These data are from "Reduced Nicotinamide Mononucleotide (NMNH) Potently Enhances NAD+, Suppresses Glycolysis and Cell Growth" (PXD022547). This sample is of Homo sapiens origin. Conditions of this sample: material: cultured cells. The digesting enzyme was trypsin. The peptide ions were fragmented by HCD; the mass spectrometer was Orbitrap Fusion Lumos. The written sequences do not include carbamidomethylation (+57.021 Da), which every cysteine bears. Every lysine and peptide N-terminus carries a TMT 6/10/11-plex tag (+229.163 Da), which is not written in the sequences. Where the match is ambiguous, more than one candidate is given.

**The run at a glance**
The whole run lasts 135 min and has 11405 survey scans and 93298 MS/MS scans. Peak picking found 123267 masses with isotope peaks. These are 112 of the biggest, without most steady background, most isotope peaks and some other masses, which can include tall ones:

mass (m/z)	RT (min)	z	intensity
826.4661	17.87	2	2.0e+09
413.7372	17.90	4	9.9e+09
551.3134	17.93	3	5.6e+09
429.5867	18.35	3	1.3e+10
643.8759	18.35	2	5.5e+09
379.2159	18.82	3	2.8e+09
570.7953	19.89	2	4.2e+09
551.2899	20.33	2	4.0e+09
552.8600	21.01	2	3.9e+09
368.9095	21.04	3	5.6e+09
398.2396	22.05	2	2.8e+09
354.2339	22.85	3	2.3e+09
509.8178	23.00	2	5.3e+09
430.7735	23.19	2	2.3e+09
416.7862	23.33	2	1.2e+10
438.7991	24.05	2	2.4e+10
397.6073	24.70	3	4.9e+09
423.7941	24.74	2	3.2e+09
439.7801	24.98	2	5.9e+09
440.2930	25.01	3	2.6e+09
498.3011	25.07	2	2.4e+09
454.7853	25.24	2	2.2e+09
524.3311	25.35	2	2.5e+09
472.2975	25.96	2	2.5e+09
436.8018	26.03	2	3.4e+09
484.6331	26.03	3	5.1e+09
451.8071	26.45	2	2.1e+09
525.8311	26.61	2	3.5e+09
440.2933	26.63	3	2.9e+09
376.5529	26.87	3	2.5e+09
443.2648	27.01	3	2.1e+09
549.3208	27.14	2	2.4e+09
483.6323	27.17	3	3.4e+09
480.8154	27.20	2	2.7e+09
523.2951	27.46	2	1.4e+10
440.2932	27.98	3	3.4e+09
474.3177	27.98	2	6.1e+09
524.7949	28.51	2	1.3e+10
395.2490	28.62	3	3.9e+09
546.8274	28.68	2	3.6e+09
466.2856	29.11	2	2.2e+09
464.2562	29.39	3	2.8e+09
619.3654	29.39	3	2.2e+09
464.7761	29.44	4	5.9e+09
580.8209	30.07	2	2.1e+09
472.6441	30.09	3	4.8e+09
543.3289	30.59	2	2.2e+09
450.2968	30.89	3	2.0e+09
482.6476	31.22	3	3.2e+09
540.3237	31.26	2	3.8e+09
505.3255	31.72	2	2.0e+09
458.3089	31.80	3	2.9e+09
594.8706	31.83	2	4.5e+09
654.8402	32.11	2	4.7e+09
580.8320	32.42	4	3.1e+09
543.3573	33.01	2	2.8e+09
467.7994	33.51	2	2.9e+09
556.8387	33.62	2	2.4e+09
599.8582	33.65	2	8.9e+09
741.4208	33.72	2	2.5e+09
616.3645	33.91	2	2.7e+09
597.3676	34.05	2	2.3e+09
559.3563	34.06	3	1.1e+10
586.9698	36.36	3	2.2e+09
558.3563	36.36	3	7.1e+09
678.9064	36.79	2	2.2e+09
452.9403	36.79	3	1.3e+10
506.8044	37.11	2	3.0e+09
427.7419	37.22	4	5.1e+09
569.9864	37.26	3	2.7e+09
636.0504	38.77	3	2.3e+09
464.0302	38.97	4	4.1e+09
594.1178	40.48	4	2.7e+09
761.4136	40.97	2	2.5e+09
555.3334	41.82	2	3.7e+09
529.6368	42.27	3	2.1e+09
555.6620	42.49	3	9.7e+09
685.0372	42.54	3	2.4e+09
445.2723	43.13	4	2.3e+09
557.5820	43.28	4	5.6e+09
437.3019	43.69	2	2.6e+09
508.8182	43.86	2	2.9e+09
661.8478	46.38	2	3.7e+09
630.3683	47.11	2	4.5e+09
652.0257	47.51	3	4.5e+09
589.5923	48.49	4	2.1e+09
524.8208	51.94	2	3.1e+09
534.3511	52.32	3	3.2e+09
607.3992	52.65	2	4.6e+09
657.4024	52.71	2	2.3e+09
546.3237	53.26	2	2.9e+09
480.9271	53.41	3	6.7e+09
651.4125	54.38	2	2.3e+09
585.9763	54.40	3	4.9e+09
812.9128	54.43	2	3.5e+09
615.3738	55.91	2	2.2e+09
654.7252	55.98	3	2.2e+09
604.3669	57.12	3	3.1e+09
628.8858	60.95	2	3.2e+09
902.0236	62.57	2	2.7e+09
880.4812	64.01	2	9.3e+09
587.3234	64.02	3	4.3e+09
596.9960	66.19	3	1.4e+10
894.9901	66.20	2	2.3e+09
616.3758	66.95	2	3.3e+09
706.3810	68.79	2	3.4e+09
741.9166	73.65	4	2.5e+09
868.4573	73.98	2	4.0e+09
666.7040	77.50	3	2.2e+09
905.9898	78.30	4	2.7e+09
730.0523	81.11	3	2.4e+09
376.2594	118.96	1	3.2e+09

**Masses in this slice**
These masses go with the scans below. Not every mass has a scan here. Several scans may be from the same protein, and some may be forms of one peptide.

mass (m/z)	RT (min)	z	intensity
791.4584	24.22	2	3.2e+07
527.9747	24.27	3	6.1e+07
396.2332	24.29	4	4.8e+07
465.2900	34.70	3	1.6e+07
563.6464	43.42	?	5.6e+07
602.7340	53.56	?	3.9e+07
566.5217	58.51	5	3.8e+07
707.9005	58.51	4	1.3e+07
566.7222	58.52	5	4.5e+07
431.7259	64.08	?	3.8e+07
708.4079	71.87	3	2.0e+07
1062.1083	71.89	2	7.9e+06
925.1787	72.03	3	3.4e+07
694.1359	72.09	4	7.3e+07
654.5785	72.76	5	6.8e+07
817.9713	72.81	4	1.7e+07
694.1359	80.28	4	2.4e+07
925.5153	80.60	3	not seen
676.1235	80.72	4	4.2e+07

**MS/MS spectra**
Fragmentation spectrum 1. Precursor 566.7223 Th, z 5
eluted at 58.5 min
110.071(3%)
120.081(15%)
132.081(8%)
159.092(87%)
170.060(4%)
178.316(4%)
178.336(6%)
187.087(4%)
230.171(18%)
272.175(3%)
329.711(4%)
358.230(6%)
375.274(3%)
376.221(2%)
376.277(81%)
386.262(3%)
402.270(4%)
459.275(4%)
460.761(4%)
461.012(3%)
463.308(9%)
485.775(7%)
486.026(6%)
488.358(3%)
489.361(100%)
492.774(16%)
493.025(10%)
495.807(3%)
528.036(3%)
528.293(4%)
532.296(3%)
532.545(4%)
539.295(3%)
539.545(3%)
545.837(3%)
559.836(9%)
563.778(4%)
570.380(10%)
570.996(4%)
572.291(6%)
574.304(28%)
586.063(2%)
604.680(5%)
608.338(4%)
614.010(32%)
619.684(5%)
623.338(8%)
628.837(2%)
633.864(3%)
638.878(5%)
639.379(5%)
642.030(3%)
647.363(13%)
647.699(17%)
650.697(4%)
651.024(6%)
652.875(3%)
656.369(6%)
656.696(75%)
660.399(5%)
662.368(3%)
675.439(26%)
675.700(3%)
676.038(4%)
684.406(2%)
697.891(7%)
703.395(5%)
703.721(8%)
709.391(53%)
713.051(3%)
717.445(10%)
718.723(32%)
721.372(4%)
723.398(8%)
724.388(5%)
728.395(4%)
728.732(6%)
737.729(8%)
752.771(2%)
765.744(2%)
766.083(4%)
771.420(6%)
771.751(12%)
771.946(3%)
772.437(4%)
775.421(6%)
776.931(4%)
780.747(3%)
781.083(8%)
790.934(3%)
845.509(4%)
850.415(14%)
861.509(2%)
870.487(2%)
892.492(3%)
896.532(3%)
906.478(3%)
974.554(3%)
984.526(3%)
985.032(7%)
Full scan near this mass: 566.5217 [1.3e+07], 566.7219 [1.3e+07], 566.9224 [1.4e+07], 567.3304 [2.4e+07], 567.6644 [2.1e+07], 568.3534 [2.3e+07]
Annotated peaks: 376.277 (y1); 489.361 (y2); 675.439 (y3); 660.399 (y11^3); 358.230 (b1); 459.275 (b2); 574.304 (b3); 721.372 (b4); 850.415 (b5); 572.291 (b7^2); 628.837 (b8^2); 570.996 (b10^3); 614.010 (b11^3); 656.696 (b12^3); 718.723 (b13^3); 780.747 (b14^3); 329.711 (y3-NH3^2); 563.778 (b7-NH3^2); 110.071 (H immonium); 120.081 (F immonium); 159.092 (W immonium); 230.171 (whole tag); 781.083 (b14^3 M+1)
What it could be:
  QTDFEHRIPKEQWWLK via the M+1 peak - 99%

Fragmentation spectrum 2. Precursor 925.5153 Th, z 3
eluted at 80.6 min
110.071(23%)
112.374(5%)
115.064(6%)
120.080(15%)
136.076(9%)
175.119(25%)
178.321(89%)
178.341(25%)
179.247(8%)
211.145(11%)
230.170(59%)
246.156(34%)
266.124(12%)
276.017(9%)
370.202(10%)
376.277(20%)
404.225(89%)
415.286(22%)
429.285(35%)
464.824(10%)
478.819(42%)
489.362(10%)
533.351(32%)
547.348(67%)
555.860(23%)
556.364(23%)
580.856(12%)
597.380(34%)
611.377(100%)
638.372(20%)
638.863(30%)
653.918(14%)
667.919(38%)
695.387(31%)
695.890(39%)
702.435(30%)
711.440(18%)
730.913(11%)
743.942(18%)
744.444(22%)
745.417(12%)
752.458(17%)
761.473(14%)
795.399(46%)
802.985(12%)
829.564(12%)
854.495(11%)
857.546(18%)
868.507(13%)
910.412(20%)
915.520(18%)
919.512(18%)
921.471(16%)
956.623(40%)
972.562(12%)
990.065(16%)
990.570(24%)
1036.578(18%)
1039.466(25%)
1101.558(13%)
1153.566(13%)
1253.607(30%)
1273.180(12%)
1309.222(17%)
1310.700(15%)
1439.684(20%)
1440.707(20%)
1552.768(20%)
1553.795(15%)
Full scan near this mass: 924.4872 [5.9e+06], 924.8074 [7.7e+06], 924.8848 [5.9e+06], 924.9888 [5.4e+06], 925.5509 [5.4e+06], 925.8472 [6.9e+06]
Annotated peaks: 175.119 (y1); 404.225 (y4); 795.399 (y7); 910.412 (y8); 1039.466 (y9); 1253.607 (y11); 1439.684 (y13); 1552.768 (y14); 857.546 (b4); 429.285 (b4^2); 956.623 (b5); 478.819 (b5^2); 547.348 (b6^2); 611.377 (b7^2); 667.919 (b8^2); 711.440 (b9^2); 990.065 (b14^2); 702.435 (b9-H2O^2); 752.458 (b10-NH3^2); 802.985 (b11-NH3^2); 829.564 (a4); 919.512 (precursor-NH3^3); 266.124 (int HQ); 110.071 (H immonium); 136.076 (Y immonium); 230.170 (whole tag); 990.570 (b14^2 M+1)
What it could be:
  GKNVVHQLSVTLEDLYN(deam)GATR via the M+1 peak - 80%
  other - 20%

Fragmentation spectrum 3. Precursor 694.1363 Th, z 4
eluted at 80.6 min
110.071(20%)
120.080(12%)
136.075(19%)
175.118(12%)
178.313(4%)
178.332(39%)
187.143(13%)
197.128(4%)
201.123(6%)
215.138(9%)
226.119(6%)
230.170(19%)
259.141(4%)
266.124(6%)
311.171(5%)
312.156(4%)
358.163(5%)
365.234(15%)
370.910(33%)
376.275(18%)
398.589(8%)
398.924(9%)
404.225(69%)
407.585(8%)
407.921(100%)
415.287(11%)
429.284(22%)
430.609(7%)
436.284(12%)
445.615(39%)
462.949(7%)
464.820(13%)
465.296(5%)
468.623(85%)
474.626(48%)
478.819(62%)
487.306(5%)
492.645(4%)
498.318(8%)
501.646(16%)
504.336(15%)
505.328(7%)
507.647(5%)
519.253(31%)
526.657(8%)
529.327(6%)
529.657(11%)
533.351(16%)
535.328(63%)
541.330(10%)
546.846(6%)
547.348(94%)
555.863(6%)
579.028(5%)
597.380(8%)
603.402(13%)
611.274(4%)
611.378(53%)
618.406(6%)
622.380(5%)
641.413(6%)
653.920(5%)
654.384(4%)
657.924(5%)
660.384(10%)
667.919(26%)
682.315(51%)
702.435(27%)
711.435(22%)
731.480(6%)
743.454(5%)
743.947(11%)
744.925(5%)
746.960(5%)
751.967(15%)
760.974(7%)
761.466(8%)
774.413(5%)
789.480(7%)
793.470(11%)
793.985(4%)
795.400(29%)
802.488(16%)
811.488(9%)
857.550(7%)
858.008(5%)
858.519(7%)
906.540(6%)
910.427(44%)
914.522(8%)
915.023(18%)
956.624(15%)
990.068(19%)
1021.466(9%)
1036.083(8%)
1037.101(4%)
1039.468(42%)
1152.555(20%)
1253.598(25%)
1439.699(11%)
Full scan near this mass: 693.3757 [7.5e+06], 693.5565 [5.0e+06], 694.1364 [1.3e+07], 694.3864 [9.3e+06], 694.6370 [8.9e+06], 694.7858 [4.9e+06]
Annotated peaks: 175.118 (y1); 404.225 (y4); 519.253 (y5); 682.315 (y6); 795.400 (y7); 910.427 (y8); 1039.468 (y9); 1152.555 (y10); 1253.598 (y11); 1439.699 (y13); 429.284 (b4^2); 956.624 (b5); 478.819 (b5^2); 547.348 (b6^2); 365.234 (b6^3); 611.378 (b7^2); 407.921 (b7^3); 667.919 (b8^2); 445.615 (b8^3); 711.435 (b9^2); 474.626 (b9^3); 760.974 (b10^2); 507.647 (b10^3); 811.488 (b11^2); 541.330 (b11^3); 579.028 (b12^3); 990.068 (b14^2); 660.384 (b14^3); 259.141 (y2-NH3); 1021.466 (y9-H2O); 702.435 (b9-H2O^2); 751.967 (b10-H2O^2); 802.488 (b11-H2O^2); 187.143 (int TL-CO); 197.128 (int TL-H2O); 201.123 (int LS); 215.138 (int TL); 266.124 (int HQ); 358.163 (int LED); 110.071 (H immonium); 136.075 (Y immonium); 230.170 (whole tag)
What it could be:
  GKNVVHQLSVTLEDLYN(deam)GATR - 99%

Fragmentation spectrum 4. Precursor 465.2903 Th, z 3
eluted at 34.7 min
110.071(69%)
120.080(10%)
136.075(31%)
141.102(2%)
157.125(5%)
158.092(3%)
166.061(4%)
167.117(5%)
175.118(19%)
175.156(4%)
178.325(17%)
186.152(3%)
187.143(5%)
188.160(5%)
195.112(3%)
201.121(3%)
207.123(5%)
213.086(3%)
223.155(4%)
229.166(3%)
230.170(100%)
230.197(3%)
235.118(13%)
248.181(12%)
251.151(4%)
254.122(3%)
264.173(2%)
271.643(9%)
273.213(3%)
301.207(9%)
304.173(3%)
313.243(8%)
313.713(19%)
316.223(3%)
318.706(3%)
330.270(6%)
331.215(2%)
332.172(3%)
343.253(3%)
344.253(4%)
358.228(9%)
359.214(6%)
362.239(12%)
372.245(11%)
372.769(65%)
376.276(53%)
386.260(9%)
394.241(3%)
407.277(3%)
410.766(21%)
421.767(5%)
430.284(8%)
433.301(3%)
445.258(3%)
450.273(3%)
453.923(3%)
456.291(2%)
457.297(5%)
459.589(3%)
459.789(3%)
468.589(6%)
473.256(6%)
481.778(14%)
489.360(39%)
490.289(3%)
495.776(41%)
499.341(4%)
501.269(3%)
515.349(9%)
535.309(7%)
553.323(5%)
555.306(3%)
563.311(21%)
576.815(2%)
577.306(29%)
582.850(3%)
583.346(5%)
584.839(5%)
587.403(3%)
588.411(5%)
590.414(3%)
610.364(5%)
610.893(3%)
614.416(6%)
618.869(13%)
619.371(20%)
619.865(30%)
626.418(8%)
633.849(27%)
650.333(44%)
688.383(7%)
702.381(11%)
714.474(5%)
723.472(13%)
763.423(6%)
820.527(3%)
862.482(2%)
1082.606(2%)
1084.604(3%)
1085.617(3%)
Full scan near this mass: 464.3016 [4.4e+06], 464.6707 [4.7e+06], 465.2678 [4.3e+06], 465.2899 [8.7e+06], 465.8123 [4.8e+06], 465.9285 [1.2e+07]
Annotated peaks: 175.118 (y1); 316.223 (y3^2); 372.769 (y4^2); 430.284 (y5^2); 301.207 (b1); 372.245 (b2); 535.309 (b3); 650.333 (b4); 763.423 (b5); 862.482 (b6); 158.092 (y1-NH3); 515.349 (y2-NH3); 614.416 (y3-NH3); 421.767 (y5-NH3^2); 273.213 (a1); 344.253 (a2); 136.075 (Y immonium); 230.170 (whole tag)
What it could be:
  AAYN(deam)LVKR - 99%

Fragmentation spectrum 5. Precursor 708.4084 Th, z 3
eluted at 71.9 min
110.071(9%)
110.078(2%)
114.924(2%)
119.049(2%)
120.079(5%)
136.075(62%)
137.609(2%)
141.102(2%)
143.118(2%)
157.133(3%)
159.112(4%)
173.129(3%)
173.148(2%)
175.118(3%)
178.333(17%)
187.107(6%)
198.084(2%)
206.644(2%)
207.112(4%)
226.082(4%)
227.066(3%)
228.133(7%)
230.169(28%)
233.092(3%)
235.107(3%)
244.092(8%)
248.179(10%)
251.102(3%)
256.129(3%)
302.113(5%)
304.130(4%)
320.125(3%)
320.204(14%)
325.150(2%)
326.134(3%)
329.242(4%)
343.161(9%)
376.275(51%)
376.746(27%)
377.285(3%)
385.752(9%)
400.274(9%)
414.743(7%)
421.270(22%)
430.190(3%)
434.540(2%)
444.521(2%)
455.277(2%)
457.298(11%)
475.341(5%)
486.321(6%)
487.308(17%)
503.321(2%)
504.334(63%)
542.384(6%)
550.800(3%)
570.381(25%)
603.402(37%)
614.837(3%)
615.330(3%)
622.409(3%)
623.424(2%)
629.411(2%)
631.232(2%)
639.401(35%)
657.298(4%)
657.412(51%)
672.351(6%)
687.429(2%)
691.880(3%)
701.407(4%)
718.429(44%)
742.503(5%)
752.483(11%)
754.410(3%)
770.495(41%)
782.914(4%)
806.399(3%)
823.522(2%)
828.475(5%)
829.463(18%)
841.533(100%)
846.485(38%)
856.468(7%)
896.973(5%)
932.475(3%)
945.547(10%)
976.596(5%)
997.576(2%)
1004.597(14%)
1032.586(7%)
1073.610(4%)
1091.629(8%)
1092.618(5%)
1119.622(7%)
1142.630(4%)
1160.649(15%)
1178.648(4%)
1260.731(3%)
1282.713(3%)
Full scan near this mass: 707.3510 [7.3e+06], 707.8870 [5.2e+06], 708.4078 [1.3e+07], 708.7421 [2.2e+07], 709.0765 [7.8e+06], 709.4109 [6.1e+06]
Annotated peaks: 376.275 (y1); 504.334 (y2); 603.402 (y3); 718.429 (y4); 846.485 (y5); 945.547 (y6); 1032.586 (y7); 1119.622 (y8); 329.242 (b1); 400.274 (b2); 457.298 (b3); 570.381 (b4); 657.412 (b5); 770.495 (b6); 841.533 (b7); 1004.597 (b8); 1091.629 (b9); 486.321 (y2-H2O); 487.308 (y2-NH3); 701.407 (y4-NH3); 828.475 (y5-H2O); 829.463 (y5-NH3); 414.743 (y5-H2O^2); 639.401 (b5-H2O); 752.483 (b6-H2O); 823.522 (b7-H2O); 1073.610 (b9-H2O); 1160.649 (b10-H2O); 542.384 (a4); 742.503 (a6); 976.596 (a8); 159.112 (int SV-CO); 187.107 (int SV); 207.112 (int AY-CO); 228.133 (int VQ); 233.092 (int YS-H2O); 235.107 (int AY); 244.092 (int QD); 251.102 (int YS); 343.161 (int VQD); 430.190 (int SVQD); 136.075 (Y immonium); 230.169 (whole tag)
What it could be:
  VAGISLAYSSVQDVQK - 99%

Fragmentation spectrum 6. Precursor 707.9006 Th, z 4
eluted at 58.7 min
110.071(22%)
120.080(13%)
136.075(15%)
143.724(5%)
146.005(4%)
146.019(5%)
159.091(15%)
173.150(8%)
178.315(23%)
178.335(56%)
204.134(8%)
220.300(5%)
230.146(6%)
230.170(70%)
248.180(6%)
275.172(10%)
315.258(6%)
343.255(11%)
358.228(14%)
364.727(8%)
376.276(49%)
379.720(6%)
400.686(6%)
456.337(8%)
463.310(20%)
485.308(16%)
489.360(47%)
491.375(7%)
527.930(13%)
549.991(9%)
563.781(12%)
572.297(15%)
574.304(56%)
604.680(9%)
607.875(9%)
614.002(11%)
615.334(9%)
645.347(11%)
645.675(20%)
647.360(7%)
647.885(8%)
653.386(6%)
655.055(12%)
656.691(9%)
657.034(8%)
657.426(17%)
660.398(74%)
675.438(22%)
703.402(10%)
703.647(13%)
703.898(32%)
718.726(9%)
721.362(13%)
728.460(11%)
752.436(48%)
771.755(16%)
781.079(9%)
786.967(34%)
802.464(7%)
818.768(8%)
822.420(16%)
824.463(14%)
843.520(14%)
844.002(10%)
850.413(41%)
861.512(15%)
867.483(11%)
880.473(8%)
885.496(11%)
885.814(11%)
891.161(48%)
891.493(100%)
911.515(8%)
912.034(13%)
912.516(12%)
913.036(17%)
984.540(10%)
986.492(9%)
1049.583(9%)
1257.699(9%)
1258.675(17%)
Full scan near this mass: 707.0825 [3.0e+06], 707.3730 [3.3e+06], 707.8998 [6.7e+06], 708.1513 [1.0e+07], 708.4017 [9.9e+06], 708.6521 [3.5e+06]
Annotated peaks: 376.276 (y1); 489.360 (y2); 675.438 (y3); 861.512 (y4); 786.967 (y8^2); 843.520 (y9^2); 660.398 (y11^3); 703.402 (y12^3); 752.436 (y13^3); 824.463 (y15^3); 358.228 (b1); 574.304 (b3); 721.362 (b4); 850.413 (b5); 572.297 (b7^2); 614.002 (b11^3); 984.540 (b12^2); 656.691 (b12^3); 718.726 (b13^3); 657.426 (y3-H2O); 913.036 (y10-NH3^2); 563.781 (b7-NH3^2); 911.515 (b11-H2O^2); 822.420 (a5); 703.647 (precursor-NH3^4); 110.071 (H immonium); 120.080 (F immonium); 159.091 (W immonium); 230.170 (whole tag); 703.898 (precursor-NH3^4 M+1)
What it could be:
  QTDFEHRIPKEQWWLK - 99%

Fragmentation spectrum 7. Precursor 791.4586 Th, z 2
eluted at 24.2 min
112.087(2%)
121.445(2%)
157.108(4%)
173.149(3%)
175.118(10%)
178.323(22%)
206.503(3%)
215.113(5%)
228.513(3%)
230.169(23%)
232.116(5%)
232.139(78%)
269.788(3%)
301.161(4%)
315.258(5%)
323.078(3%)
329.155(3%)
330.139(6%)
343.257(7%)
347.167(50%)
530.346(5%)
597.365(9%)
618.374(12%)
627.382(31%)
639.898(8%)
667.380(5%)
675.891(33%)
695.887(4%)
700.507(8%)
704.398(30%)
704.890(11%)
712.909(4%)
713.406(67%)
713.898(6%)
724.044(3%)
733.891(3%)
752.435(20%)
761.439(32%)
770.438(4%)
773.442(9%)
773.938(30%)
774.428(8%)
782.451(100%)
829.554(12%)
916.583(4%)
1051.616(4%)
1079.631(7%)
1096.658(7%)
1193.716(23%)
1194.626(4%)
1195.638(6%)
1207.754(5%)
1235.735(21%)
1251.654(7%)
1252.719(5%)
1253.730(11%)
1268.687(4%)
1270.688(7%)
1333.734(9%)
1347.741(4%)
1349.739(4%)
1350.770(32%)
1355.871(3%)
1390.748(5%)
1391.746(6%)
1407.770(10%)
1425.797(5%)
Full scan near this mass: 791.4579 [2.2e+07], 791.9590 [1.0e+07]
Annotated peaks: 175.118 (y1); 232.139 (y2); 347.167 (y3); 343.257 (b1); 700.507 (b2); 829.554 (b3); 916.583 (b4); 1079.631 (b5); 1235.735 (b6); 618.374 (b6^2); 1350.770 (b7); 675.891 (b7^2); 704.398 (b8^2); 157.108 (y1-H2O); 215.113 (y2-NH3); 329.155 (y3-H2O); 330.139 (y3-NH3); 1333.734 (b7-NH3); 667.380 (b7-NH3^2); 1390.748 (b8-NH3); 695.887 (b8-NH3^2); 315.258 (a1); 1207.754 (a6); 782.451 (precursor-H2O^2); 112.087 (R-NH3 immonium); 230.169 (whole tag); 1391.746 (b8-NH3 M+1)
What it could be:
  IKESYRN(deam)GR - 99%

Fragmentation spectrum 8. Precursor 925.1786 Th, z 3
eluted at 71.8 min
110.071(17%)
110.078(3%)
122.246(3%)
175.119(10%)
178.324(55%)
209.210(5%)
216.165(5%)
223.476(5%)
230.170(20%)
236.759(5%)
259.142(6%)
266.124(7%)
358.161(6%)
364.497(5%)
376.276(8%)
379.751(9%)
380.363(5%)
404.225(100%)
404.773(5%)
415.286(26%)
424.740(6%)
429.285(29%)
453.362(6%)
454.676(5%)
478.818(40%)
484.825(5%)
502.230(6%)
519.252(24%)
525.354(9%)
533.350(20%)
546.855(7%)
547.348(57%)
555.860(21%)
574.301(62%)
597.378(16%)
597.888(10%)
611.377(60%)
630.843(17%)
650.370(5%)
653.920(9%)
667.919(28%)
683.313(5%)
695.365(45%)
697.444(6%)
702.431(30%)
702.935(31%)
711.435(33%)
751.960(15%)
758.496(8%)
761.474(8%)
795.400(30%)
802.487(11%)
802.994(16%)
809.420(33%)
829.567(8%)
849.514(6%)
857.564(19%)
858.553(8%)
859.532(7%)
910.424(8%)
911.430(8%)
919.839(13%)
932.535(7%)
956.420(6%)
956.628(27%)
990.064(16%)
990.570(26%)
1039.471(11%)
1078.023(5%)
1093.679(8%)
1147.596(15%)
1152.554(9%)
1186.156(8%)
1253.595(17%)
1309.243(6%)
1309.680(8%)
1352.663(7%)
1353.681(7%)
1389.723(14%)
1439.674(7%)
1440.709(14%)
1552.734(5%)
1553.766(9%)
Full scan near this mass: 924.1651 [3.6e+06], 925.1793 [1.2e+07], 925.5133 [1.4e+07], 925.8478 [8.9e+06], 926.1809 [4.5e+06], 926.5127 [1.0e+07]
Same neutral mass as scan 3, at another charge, but 9 min earlier. Shared peaks include scan 3's y1, y4, y5, y7, y8, y9, y10 and y11.
Annotated peaks: 175.119 (y1); 404.225 (y4); 519.252 (y5); 795.400 (y7); 910.424 (y8); 1039.471 (y9); 1152.554 (y10); 1253.595 (y11); 1352.663 (y12); 758.496 (b3); 379.751 (b3^2); 857.564 (b4); 429.285 (b4^2); 956.628 (b5); 478.818 (b5^2); 1093.679 (b6); 547.348 (b6^2); 611.377 (b7^2); 667.919 (b8^2); 711.435 (b9^2); 990.064 (b14^2); 259.142 (y2-NH3); 502.230 (y5-NH3); 702.431 (b9-H2O^2); 751.960 (b10-H2O^2); 802.487 (b11-H2O^2); 829.567 (a4); 266.124 (int HQ); 358.161 (int LED); 110.071 (H immonium); 230.170 (whole tag); 702.935 (b9-H2O^2 M+1); 802.994 (b11-H2O^2 M+1); 911.430 (y8 M+1); 990.570 (b14^2 M+1)
What it could be:
  GKNVVHQLSVTLEDLYN(deam)GATR - 99%

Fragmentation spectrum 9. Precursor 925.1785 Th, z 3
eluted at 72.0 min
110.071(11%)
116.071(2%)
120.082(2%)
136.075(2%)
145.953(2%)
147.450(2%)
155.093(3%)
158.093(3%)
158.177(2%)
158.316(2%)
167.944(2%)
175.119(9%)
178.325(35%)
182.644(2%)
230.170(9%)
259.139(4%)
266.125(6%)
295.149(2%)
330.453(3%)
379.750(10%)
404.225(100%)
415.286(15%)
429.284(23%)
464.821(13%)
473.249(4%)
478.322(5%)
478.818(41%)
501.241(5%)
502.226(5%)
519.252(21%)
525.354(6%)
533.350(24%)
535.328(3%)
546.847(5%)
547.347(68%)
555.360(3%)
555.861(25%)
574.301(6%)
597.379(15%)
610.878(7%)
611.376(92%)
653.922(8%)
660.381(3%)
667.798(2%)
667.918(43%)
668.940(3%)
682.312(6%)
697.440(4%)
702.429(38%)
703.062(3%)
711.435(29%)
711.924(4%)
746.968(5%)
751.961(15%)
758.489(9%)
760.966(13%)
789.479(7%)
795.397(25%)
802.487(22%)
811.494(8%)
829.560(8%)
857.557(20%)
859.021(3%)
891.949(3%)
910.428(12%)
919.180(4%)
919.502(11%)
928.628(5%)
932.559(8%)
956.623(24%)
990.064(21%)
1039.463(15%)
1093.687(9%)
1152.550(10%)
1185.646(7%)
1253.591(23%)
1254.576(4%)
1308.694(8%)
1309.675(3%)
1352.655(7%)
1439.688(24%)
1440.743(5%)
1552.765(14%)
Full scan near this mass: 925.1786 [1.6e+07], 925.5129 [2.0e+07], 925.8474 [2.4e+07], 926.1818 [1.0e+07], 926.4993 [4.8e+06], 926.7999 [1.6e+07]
Same precursor as scan 8 and at about the same time. Recurring here: that scan's y4, y5, y7, y8, y9, y10, y11 and y12.
Annotated peaks: 175.119 (y1); 404.225 (y4); 519.252 (y5); 682.312 (y6); 795.397 (y7); 910.428 (y8); 1039.463 (y9); 1152.550 (y10); 1253.591 (y11); 1352.655 (y12); 1439.688 (y13); 1552.765 (y14); 758.489 (b3); 379.750 (b3^2); 857.557 (b4); 429.284 (b4^2); 956.623 (b5); 478.818 (b5^2); 1093.687 (b6); 547.347 (b6^2); 611.376 (b7^2); 667.918 (b8^2); 711.435 (b9^2); 760.966 (b10^2); 811.494 (b11^2); 932.559 (b13^2); 990.064 (b14^2); 1185.646 (b17^2); 158.093 (y1-NH3); 259.139 (y2-NH3); 501.241 (y5-H2O); 502.226 (y5-NH3); 702.429 (b9-H2O^2); 751.961 (b10-H2O^2); 802.487 (b11-H2O^2); 859.021 (b12-H2O^2); 829.560 (a4); 928.628 (a5); 919.180 (precursor-H2O^3); 919.502 (precursor-NH3^3); 266.125 (int HQ); 110.071 (H immonium); 136.075 (Y immonium); 230.170 (whole tag)
What it could be:
  GKNVVHQLSVTLEDLYN(deam)GATR - 99%

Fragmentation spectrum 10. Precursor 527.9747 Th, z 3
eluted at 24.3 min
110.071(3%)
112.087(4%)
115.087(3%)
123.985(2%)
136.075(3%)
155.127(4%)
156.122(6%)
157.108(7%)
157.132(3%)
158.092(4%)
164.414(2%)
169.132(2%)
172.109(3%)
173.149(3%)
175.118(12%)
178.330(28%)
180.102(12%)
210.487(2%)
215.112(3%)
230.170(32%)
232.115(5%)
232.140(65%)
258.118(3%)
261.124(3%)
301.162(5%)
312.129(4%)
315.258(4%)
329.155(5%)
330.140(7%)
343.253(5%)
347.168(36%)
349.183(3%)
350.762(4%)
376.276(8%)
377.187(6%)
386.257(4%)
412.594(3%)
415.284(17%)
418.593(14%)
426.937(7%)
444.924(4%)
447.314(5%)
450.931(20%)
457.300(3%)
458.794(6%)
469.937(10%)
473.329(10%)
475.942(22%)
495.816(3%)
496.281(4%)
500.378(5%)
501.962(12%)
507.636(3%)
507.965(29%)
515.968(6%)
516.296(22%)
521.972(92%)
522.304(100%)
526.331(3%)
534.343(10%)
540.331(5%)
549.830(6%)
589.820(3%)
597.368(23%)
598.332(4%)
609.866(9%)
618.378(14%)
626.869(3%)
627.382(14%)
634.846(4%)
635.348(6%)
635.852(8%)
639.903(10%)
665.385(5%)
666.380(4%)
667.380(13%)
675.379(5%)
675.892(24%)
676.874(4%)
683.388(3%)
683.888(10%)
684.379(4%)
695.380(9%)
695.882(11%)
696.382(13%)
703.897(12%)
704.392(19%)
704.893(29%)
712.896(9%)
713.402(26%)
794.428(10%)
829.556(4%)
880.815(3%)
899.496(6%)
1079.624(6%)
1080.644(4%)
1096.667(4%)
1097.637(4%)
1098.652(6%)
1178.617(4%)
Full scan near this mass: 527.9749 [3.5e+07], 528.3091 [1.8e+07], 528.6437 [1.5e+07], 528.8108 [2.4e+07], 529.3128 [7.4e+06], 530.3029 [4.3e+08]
Same neutral mass as scan 7, in a different charge state and at about the same time. Recurring here: scan 7's b1, b3, b6^2, b7^2, b8^2, y1, y2 and y3.
Annotated peaks: 175.118 (y1); 232.140 (y2); 347.168 (y3); 377.187 (y6^2); 343.253 (b1); 350.762 (b2^2); 829.556 (b3); 415.284 (b3^2); 458.794 (b4^2); 540.331 (b5^2); 618.378 (b6^2); 675.892 (b7^2); 704.392 (b8^2); 157.108 (y1-H2O); 158.092 (y1-NH3); 215.112 (y2-NH3); 329.155 (y3-H2O); 330.140 (y3-NH3); 609.866 (b6-NH3^2); 667.380 (b7-NH3^2); 695.882 (b8-NH3^2); 315.258 (a1); 521.972 (precursor-H2O^3); 522.304 (precursor-NH3^3); 112.087 (R-NH3 immonium); 136.075 (Y immonium); 230.170 (whole tag); 696.382 (b8-NH3^2 M+1); 704.893 (b8^2 M+1)
What it could be:
  IKESYRN(deam)GR - 99%

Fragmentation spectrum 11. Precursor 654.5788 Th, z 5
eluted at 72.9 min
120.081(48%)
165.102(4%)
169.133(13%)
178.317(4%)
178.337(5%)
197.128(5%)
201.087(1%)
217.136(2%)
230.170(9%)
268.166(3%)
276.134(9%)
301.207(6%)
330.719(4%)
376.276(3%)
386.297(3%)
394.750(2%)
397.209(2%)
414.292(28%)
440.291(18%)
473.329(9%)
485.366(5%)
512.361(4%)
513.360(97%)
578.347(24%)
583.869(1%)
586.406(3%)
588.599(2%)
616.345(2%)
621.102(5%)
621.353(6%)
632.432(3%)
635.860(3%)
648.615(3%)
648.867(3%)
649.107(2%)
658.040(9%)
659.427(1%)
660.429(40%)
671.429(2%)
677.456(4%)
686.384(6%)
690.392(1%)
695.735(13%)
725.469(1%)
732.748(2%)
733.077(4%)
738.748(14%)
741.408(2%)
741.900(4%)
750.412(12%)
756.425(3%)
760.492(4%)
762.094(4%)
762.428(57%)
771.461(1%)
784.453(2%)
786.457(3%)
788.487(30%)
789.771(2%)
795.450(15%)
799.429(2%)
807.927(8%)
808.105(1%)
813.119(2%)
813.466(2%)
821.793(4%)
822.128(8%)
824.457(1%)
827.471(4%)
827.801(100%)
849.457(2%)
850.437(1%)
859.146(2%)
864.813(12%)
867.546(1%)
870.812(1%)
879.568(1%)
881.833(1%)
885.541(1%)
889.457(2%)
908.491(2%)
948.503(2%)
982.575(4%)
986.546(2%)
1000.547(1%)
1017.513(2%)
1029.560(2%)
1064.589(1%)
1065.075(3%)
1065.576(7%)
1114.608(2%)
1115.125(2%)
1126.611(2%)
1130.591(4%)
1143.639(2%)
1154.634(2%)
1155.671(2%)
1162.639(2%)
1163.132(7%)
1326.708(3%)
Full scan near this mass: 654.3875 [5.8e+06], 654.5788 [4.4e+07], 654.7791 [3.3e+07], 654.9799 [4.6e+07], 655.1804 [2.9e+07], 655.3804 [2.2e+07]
Annotated peaks: 376.276 (y1); 473.329 (y2); 879.568 (y5); 440.291 (y5^2); 578.347 (y7^2); 635.860 (y8^2); 686.384 (y9^2); 750.412 (y10^2); 807.927 (y11^2); 658.040 (y12^3); 695.735 (y13^3); 738.748 (y14^3); 762.428 (y15^3); 795.450 (y16^3); 827.801 (y17^3); 301.207 (b1); 414.292 (b2); 513.360 (b3); 660.429 (b4); 788.487 (b5); 885.541 (b6); 741.408 (y10-H2O^2); 741.900 (y10-NH3^2); 771.461 (b5-NH3); 386.297 (a2); 485.366 (a3); 632.432 (a4); 760.492 (a5); 169.133 (int PV-CO); 197.128 (int PV); 201.087 (int AE); 268.166 (int PVA); 276.134 (int FQ); 397.209 (int PVAE); 671.429 (int AELK); 867.546 (int PVAELK); 120.081 (F immonium); 230.170 (whole tag)
What it could be:
  ALVFQPVAELKDQTDFEHRIPK - 99%

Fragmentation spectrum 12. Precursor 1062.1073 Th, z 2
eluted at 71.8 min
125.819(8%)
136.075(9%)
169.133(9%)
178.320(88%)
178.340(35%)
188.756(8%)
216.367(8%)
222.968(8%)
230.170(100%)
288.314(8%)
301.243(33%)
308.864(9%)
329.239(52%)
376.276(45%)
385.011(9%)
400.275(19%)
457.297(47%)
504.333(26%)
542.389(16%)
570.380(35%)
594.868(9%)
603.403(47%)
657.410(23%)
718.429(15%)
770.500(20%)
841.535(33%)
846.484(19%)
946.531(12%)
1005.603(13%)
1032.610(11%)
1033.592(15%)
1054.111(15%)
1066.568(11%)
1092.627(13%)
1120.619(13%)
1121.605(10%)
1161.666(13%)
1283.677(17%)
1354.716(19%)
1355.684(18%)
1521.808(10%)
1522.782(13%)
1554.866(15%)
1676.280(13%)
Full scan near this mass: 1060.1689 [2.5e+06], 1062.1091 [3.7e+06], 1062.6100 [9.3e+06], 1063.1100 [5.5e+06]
The same neutral mass as scan 5, at another charge and at about the same time. Shared peaks include that scan's b5, b6, b7, y1, y2, y3, y4 and y5.
Annotated peaks: 376.276 (y1); 504.333 (y2); 603.403 (y3); 718.429 (y4); 846.484 (y5); 329.239 (b1); 400.275 (b2); 457.297 (b3); 570.380 (b4); 657.410 (b5); 770.500 (b6); 841.535 (b7); 301.243 (a1); 542.389 (a4); 136.075 (Y immonium); 230.170 (whole tag)
What it could be:
  VAGISLAYSSVQDVQK - 99%

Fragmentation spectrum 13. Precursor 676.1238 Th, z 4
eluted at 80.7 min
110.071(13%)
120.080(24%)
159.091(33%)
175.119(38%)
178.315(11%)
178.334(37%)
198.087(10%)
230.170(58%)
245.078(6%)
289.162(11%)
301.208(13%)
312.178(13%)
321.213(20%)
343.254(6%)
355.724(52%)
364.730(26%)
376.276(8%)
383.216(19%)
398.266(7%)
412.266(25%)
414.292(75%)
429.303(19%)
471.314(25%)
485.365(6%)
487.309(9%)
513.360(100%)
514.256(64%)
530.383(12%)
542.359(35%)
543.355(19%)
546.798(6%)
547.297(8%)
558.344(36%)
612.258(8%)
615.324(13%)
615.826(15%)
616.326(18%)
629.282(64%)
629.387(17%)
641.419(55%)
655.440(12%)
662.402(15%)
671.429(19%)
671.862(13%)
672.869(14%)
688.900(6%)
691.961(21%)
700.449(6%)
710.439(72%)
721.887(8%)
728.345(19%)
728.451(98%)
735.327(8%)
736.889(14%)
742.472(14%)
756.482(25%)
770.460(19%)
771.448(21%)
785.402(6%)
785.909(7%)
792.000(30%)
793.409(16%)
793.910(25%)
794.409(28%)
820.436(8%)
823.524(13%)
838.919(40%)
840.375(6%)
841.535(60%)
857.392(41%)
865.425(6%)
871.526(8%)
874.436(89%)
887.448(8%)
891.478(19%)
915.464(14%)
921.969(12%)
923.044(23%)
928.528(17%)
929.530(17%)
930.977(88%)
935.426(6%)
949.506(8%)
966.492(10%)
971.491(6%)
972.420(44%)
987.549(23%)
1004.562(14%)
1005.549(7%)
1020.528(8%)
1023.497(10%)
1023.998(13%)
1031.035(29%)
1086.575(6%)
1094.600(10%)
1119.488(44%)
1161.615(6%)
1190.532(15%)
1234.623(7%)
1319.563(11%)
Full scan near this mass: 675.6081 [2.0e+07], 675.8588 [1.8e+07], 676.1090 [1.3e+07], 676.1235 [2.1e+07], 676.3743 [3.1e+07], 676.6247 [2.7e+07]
Annotated peaks: 175.119 (y1); 312.178 (y2); 383.216 (y3); 514.256 (y4); 629.282 (y5); 728.345 (y6); 857.392 (y7); 972.420 (y8); 1119.488 (y9); 1190.532 (y10); 1319.563 (y11); 838.919 (y12^2); 874.436 (y13^2); 930.977 (y14^2); 1031.035 (y16^2); 301.208 (b1); 414.292 (b2); 513.360 (b3); 641.419 (b4); 728.451 (b5); 841.535 (b6); 691.961 (b9^2); 756.482 (b10^2); 792.000 (b11^2); 923.044 (b13^2); 612.258 (y5-NH3); 840.375 (y7-NH3); 865.425 (y13-H2O^2); 921.969 (y14-H2O^2); 710.439 (b5-H2O); 823.524 (b6-H2O); 485.365 (a3); 671.862 (precursor-NH3^4); 245.078 (int DE); 429.303 (int AK); 487.309 (int KE); 558.344 (int AKE); 671.429 (int LAKE); 110.071 (H immonium); 120.080 (F immonium); 230.170 (whole tag)
What it could be:
  ALVQSLLAKEAFDEVDMAHR - 99%

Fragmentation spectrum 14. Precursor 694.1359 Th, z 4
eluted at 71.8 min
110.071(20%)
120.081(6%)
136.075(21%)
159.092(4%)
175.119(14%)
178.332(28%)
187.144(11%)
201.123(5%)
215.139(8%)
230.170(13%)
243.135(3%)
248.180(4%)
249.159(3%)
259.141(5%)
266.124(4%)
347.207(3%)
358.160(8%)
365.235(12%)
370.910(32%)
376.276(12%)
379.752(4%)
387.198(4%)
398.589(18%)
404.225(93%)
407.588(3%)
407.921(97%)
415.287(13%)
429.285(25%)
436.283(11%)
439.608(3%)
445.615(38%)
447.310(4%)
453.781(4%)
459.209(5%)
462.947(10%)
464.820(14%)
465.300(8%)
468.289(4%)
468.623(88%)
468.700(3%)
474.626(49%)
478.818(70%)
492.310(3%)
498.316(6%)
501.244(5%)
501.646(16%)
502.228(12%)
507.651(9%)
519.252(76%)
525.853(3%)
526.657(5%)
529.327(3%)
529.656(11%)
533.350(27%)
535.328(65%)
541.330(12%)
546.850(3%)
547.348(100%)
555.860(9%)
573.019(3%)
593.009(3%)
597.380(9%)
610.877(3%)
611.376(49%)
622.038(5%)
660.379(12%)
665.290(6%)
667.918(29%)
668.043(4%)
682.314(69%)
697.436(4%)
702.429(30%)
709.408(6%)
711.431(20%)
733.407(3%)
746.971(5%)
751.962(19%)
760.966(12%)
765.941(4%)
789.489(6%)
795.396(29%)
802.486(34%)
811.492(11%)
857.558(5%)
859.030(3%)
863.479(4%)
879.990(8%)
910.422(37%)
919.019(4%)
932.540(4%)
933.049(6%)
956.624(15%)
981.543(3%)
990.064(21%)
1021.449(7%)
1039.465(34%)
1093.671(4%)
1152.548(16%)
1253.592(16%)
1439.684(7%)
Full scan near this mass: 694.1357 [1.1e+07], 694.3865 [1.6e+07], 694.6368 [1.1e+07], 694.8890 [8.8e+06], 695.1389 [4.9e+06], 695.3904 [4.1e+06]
The same neutral mass as scan 8, at another charge and at about the same time. Shared peaks include scan 8's y1, y4, y5, y7, y8, y9, y10 and y11.
Annotated peaks: 175.119 (y1); 347.207 (y3); 404.225 (y4); 519.252 (y5); 682.314 (y6); 795.396 (y7); 910.422 (y8); 1039.465 (y9); 1152.548 (y10); 1253.592 (y11); 1439.684 (y13); 379.752 (b3^2); 857.558 (b4); 429.285 (b4^2); 956.624 (b5); 478.818 (b5^2); 1093.671 (b6); 547.348 (b6^2); 365.235 (b6^3); 611.376 (b7^2); 407.921 (b7^3); 667.918 (b8^2); 445.615 (b8^3); 711.431 (b9^2); 474.626 (b9^3); 760.966 (b10^2); 507.651 (b10^3); 811.492 (b11^2); 541.330 (b11^3); 932.540 (b13^2); 622.038 (b13^3); 990.064 (b14^2); 660.379 (b14^3); 259.141 (y2-NH3); 387.198 (y4-NH3); 501.244 (y5-H2O); 502.228 (y5-NH3); 665.290 (y6-NH3); 1021.449 (y9-H2O); 702.429 (b9-H2O^2); 751.962 (b10-H2O^2); 802.486 (b11-H2O^2); 859.030 (b12-H2O^2); 981.543 (b14-NH3^2); 187.144 (int TL-CO); 201.123 (int LS); 215.139 (int TL); 243.135 (int LE); 266.124 (int HQ); 358.160 (int LED); 459.209 (int TLED); 110.071 (H immonium); 136.075 (Y immonium); 230.170 (whole tag); 933.049 (b13^2 M+1)
What it could be:
  GKNVVHQLSVTLEDLYN(deam)GATR - 99%

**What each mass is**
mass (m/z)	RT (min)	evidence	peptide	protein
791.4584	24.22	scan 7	IKESYRN(deam)GR	PFKM
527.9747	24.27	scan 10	IKESYRN(deam)GR	PFKM
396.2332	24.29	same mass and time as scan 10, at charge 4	IKESYRN(deam)GR	PFKM
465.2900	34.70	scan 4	AAYN(deam)LVKR	PFKM
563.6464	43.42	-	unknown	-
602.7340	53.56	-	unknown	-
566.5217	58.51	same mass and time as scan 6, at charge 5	QTDFEHRIPKEQWWLK	PFKM (or a close relative)
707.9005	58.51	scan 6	QTDFEHRIPKEQWWLK	PFKM (or a close relative)
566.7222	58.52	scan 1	QTDFEHRIPKEQWWLK via the M+1 peak	PFKM (or a close relative)
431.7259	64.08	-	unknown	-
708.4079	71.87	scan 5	VAGISLAYSSVQDVQK	ADPRS
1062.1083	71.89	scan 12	VAGISLAYSSVQDVQK	ADPRS
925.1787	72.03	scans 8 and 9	GKNVVHQLSVTLEDLYN(deam)GATR	DNAJA1
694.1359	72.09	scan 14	GKNVVHQLSVTLEDLYN(deam)GATR	DNAJA1
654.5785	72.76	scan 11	ALVFQPVAELKDQTDFEHRIPK	PFKM
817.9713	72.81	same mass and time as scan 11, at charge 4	ALVFQPVAELKDQTDFEHRIPK	PFKM
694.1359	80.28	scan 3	GKNVVHQLSVTLEDLYN(deam)GATR	DNAJA1
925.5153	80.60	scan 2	GKNVVHQLSVTLEDLYN(deam)GATR via the M+1 peak (uncertain)	DNAJA1, if the peptide is right
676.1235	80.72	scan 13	ALVQSLLAKEAFDEVDMAHR	ADPRS

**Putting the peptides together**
- Scans 1, 4, 6, 7, 10 and 11: 4 peptides of ATP-dependent 6-phosphofructokinase, muscle type (PFKM, P08237). These scans cover residues 101-108, 691-699 and 717-744 of its 780 residues. 1 of the peptides could also come from a close relative.
- Scans 5, 12 and 13: 2 peptides of ADP-ribosylhydrolase ARH3 (ADPRS, Q9NX46). These scans cover residues 84-103 and 157-172 of its 363 residues.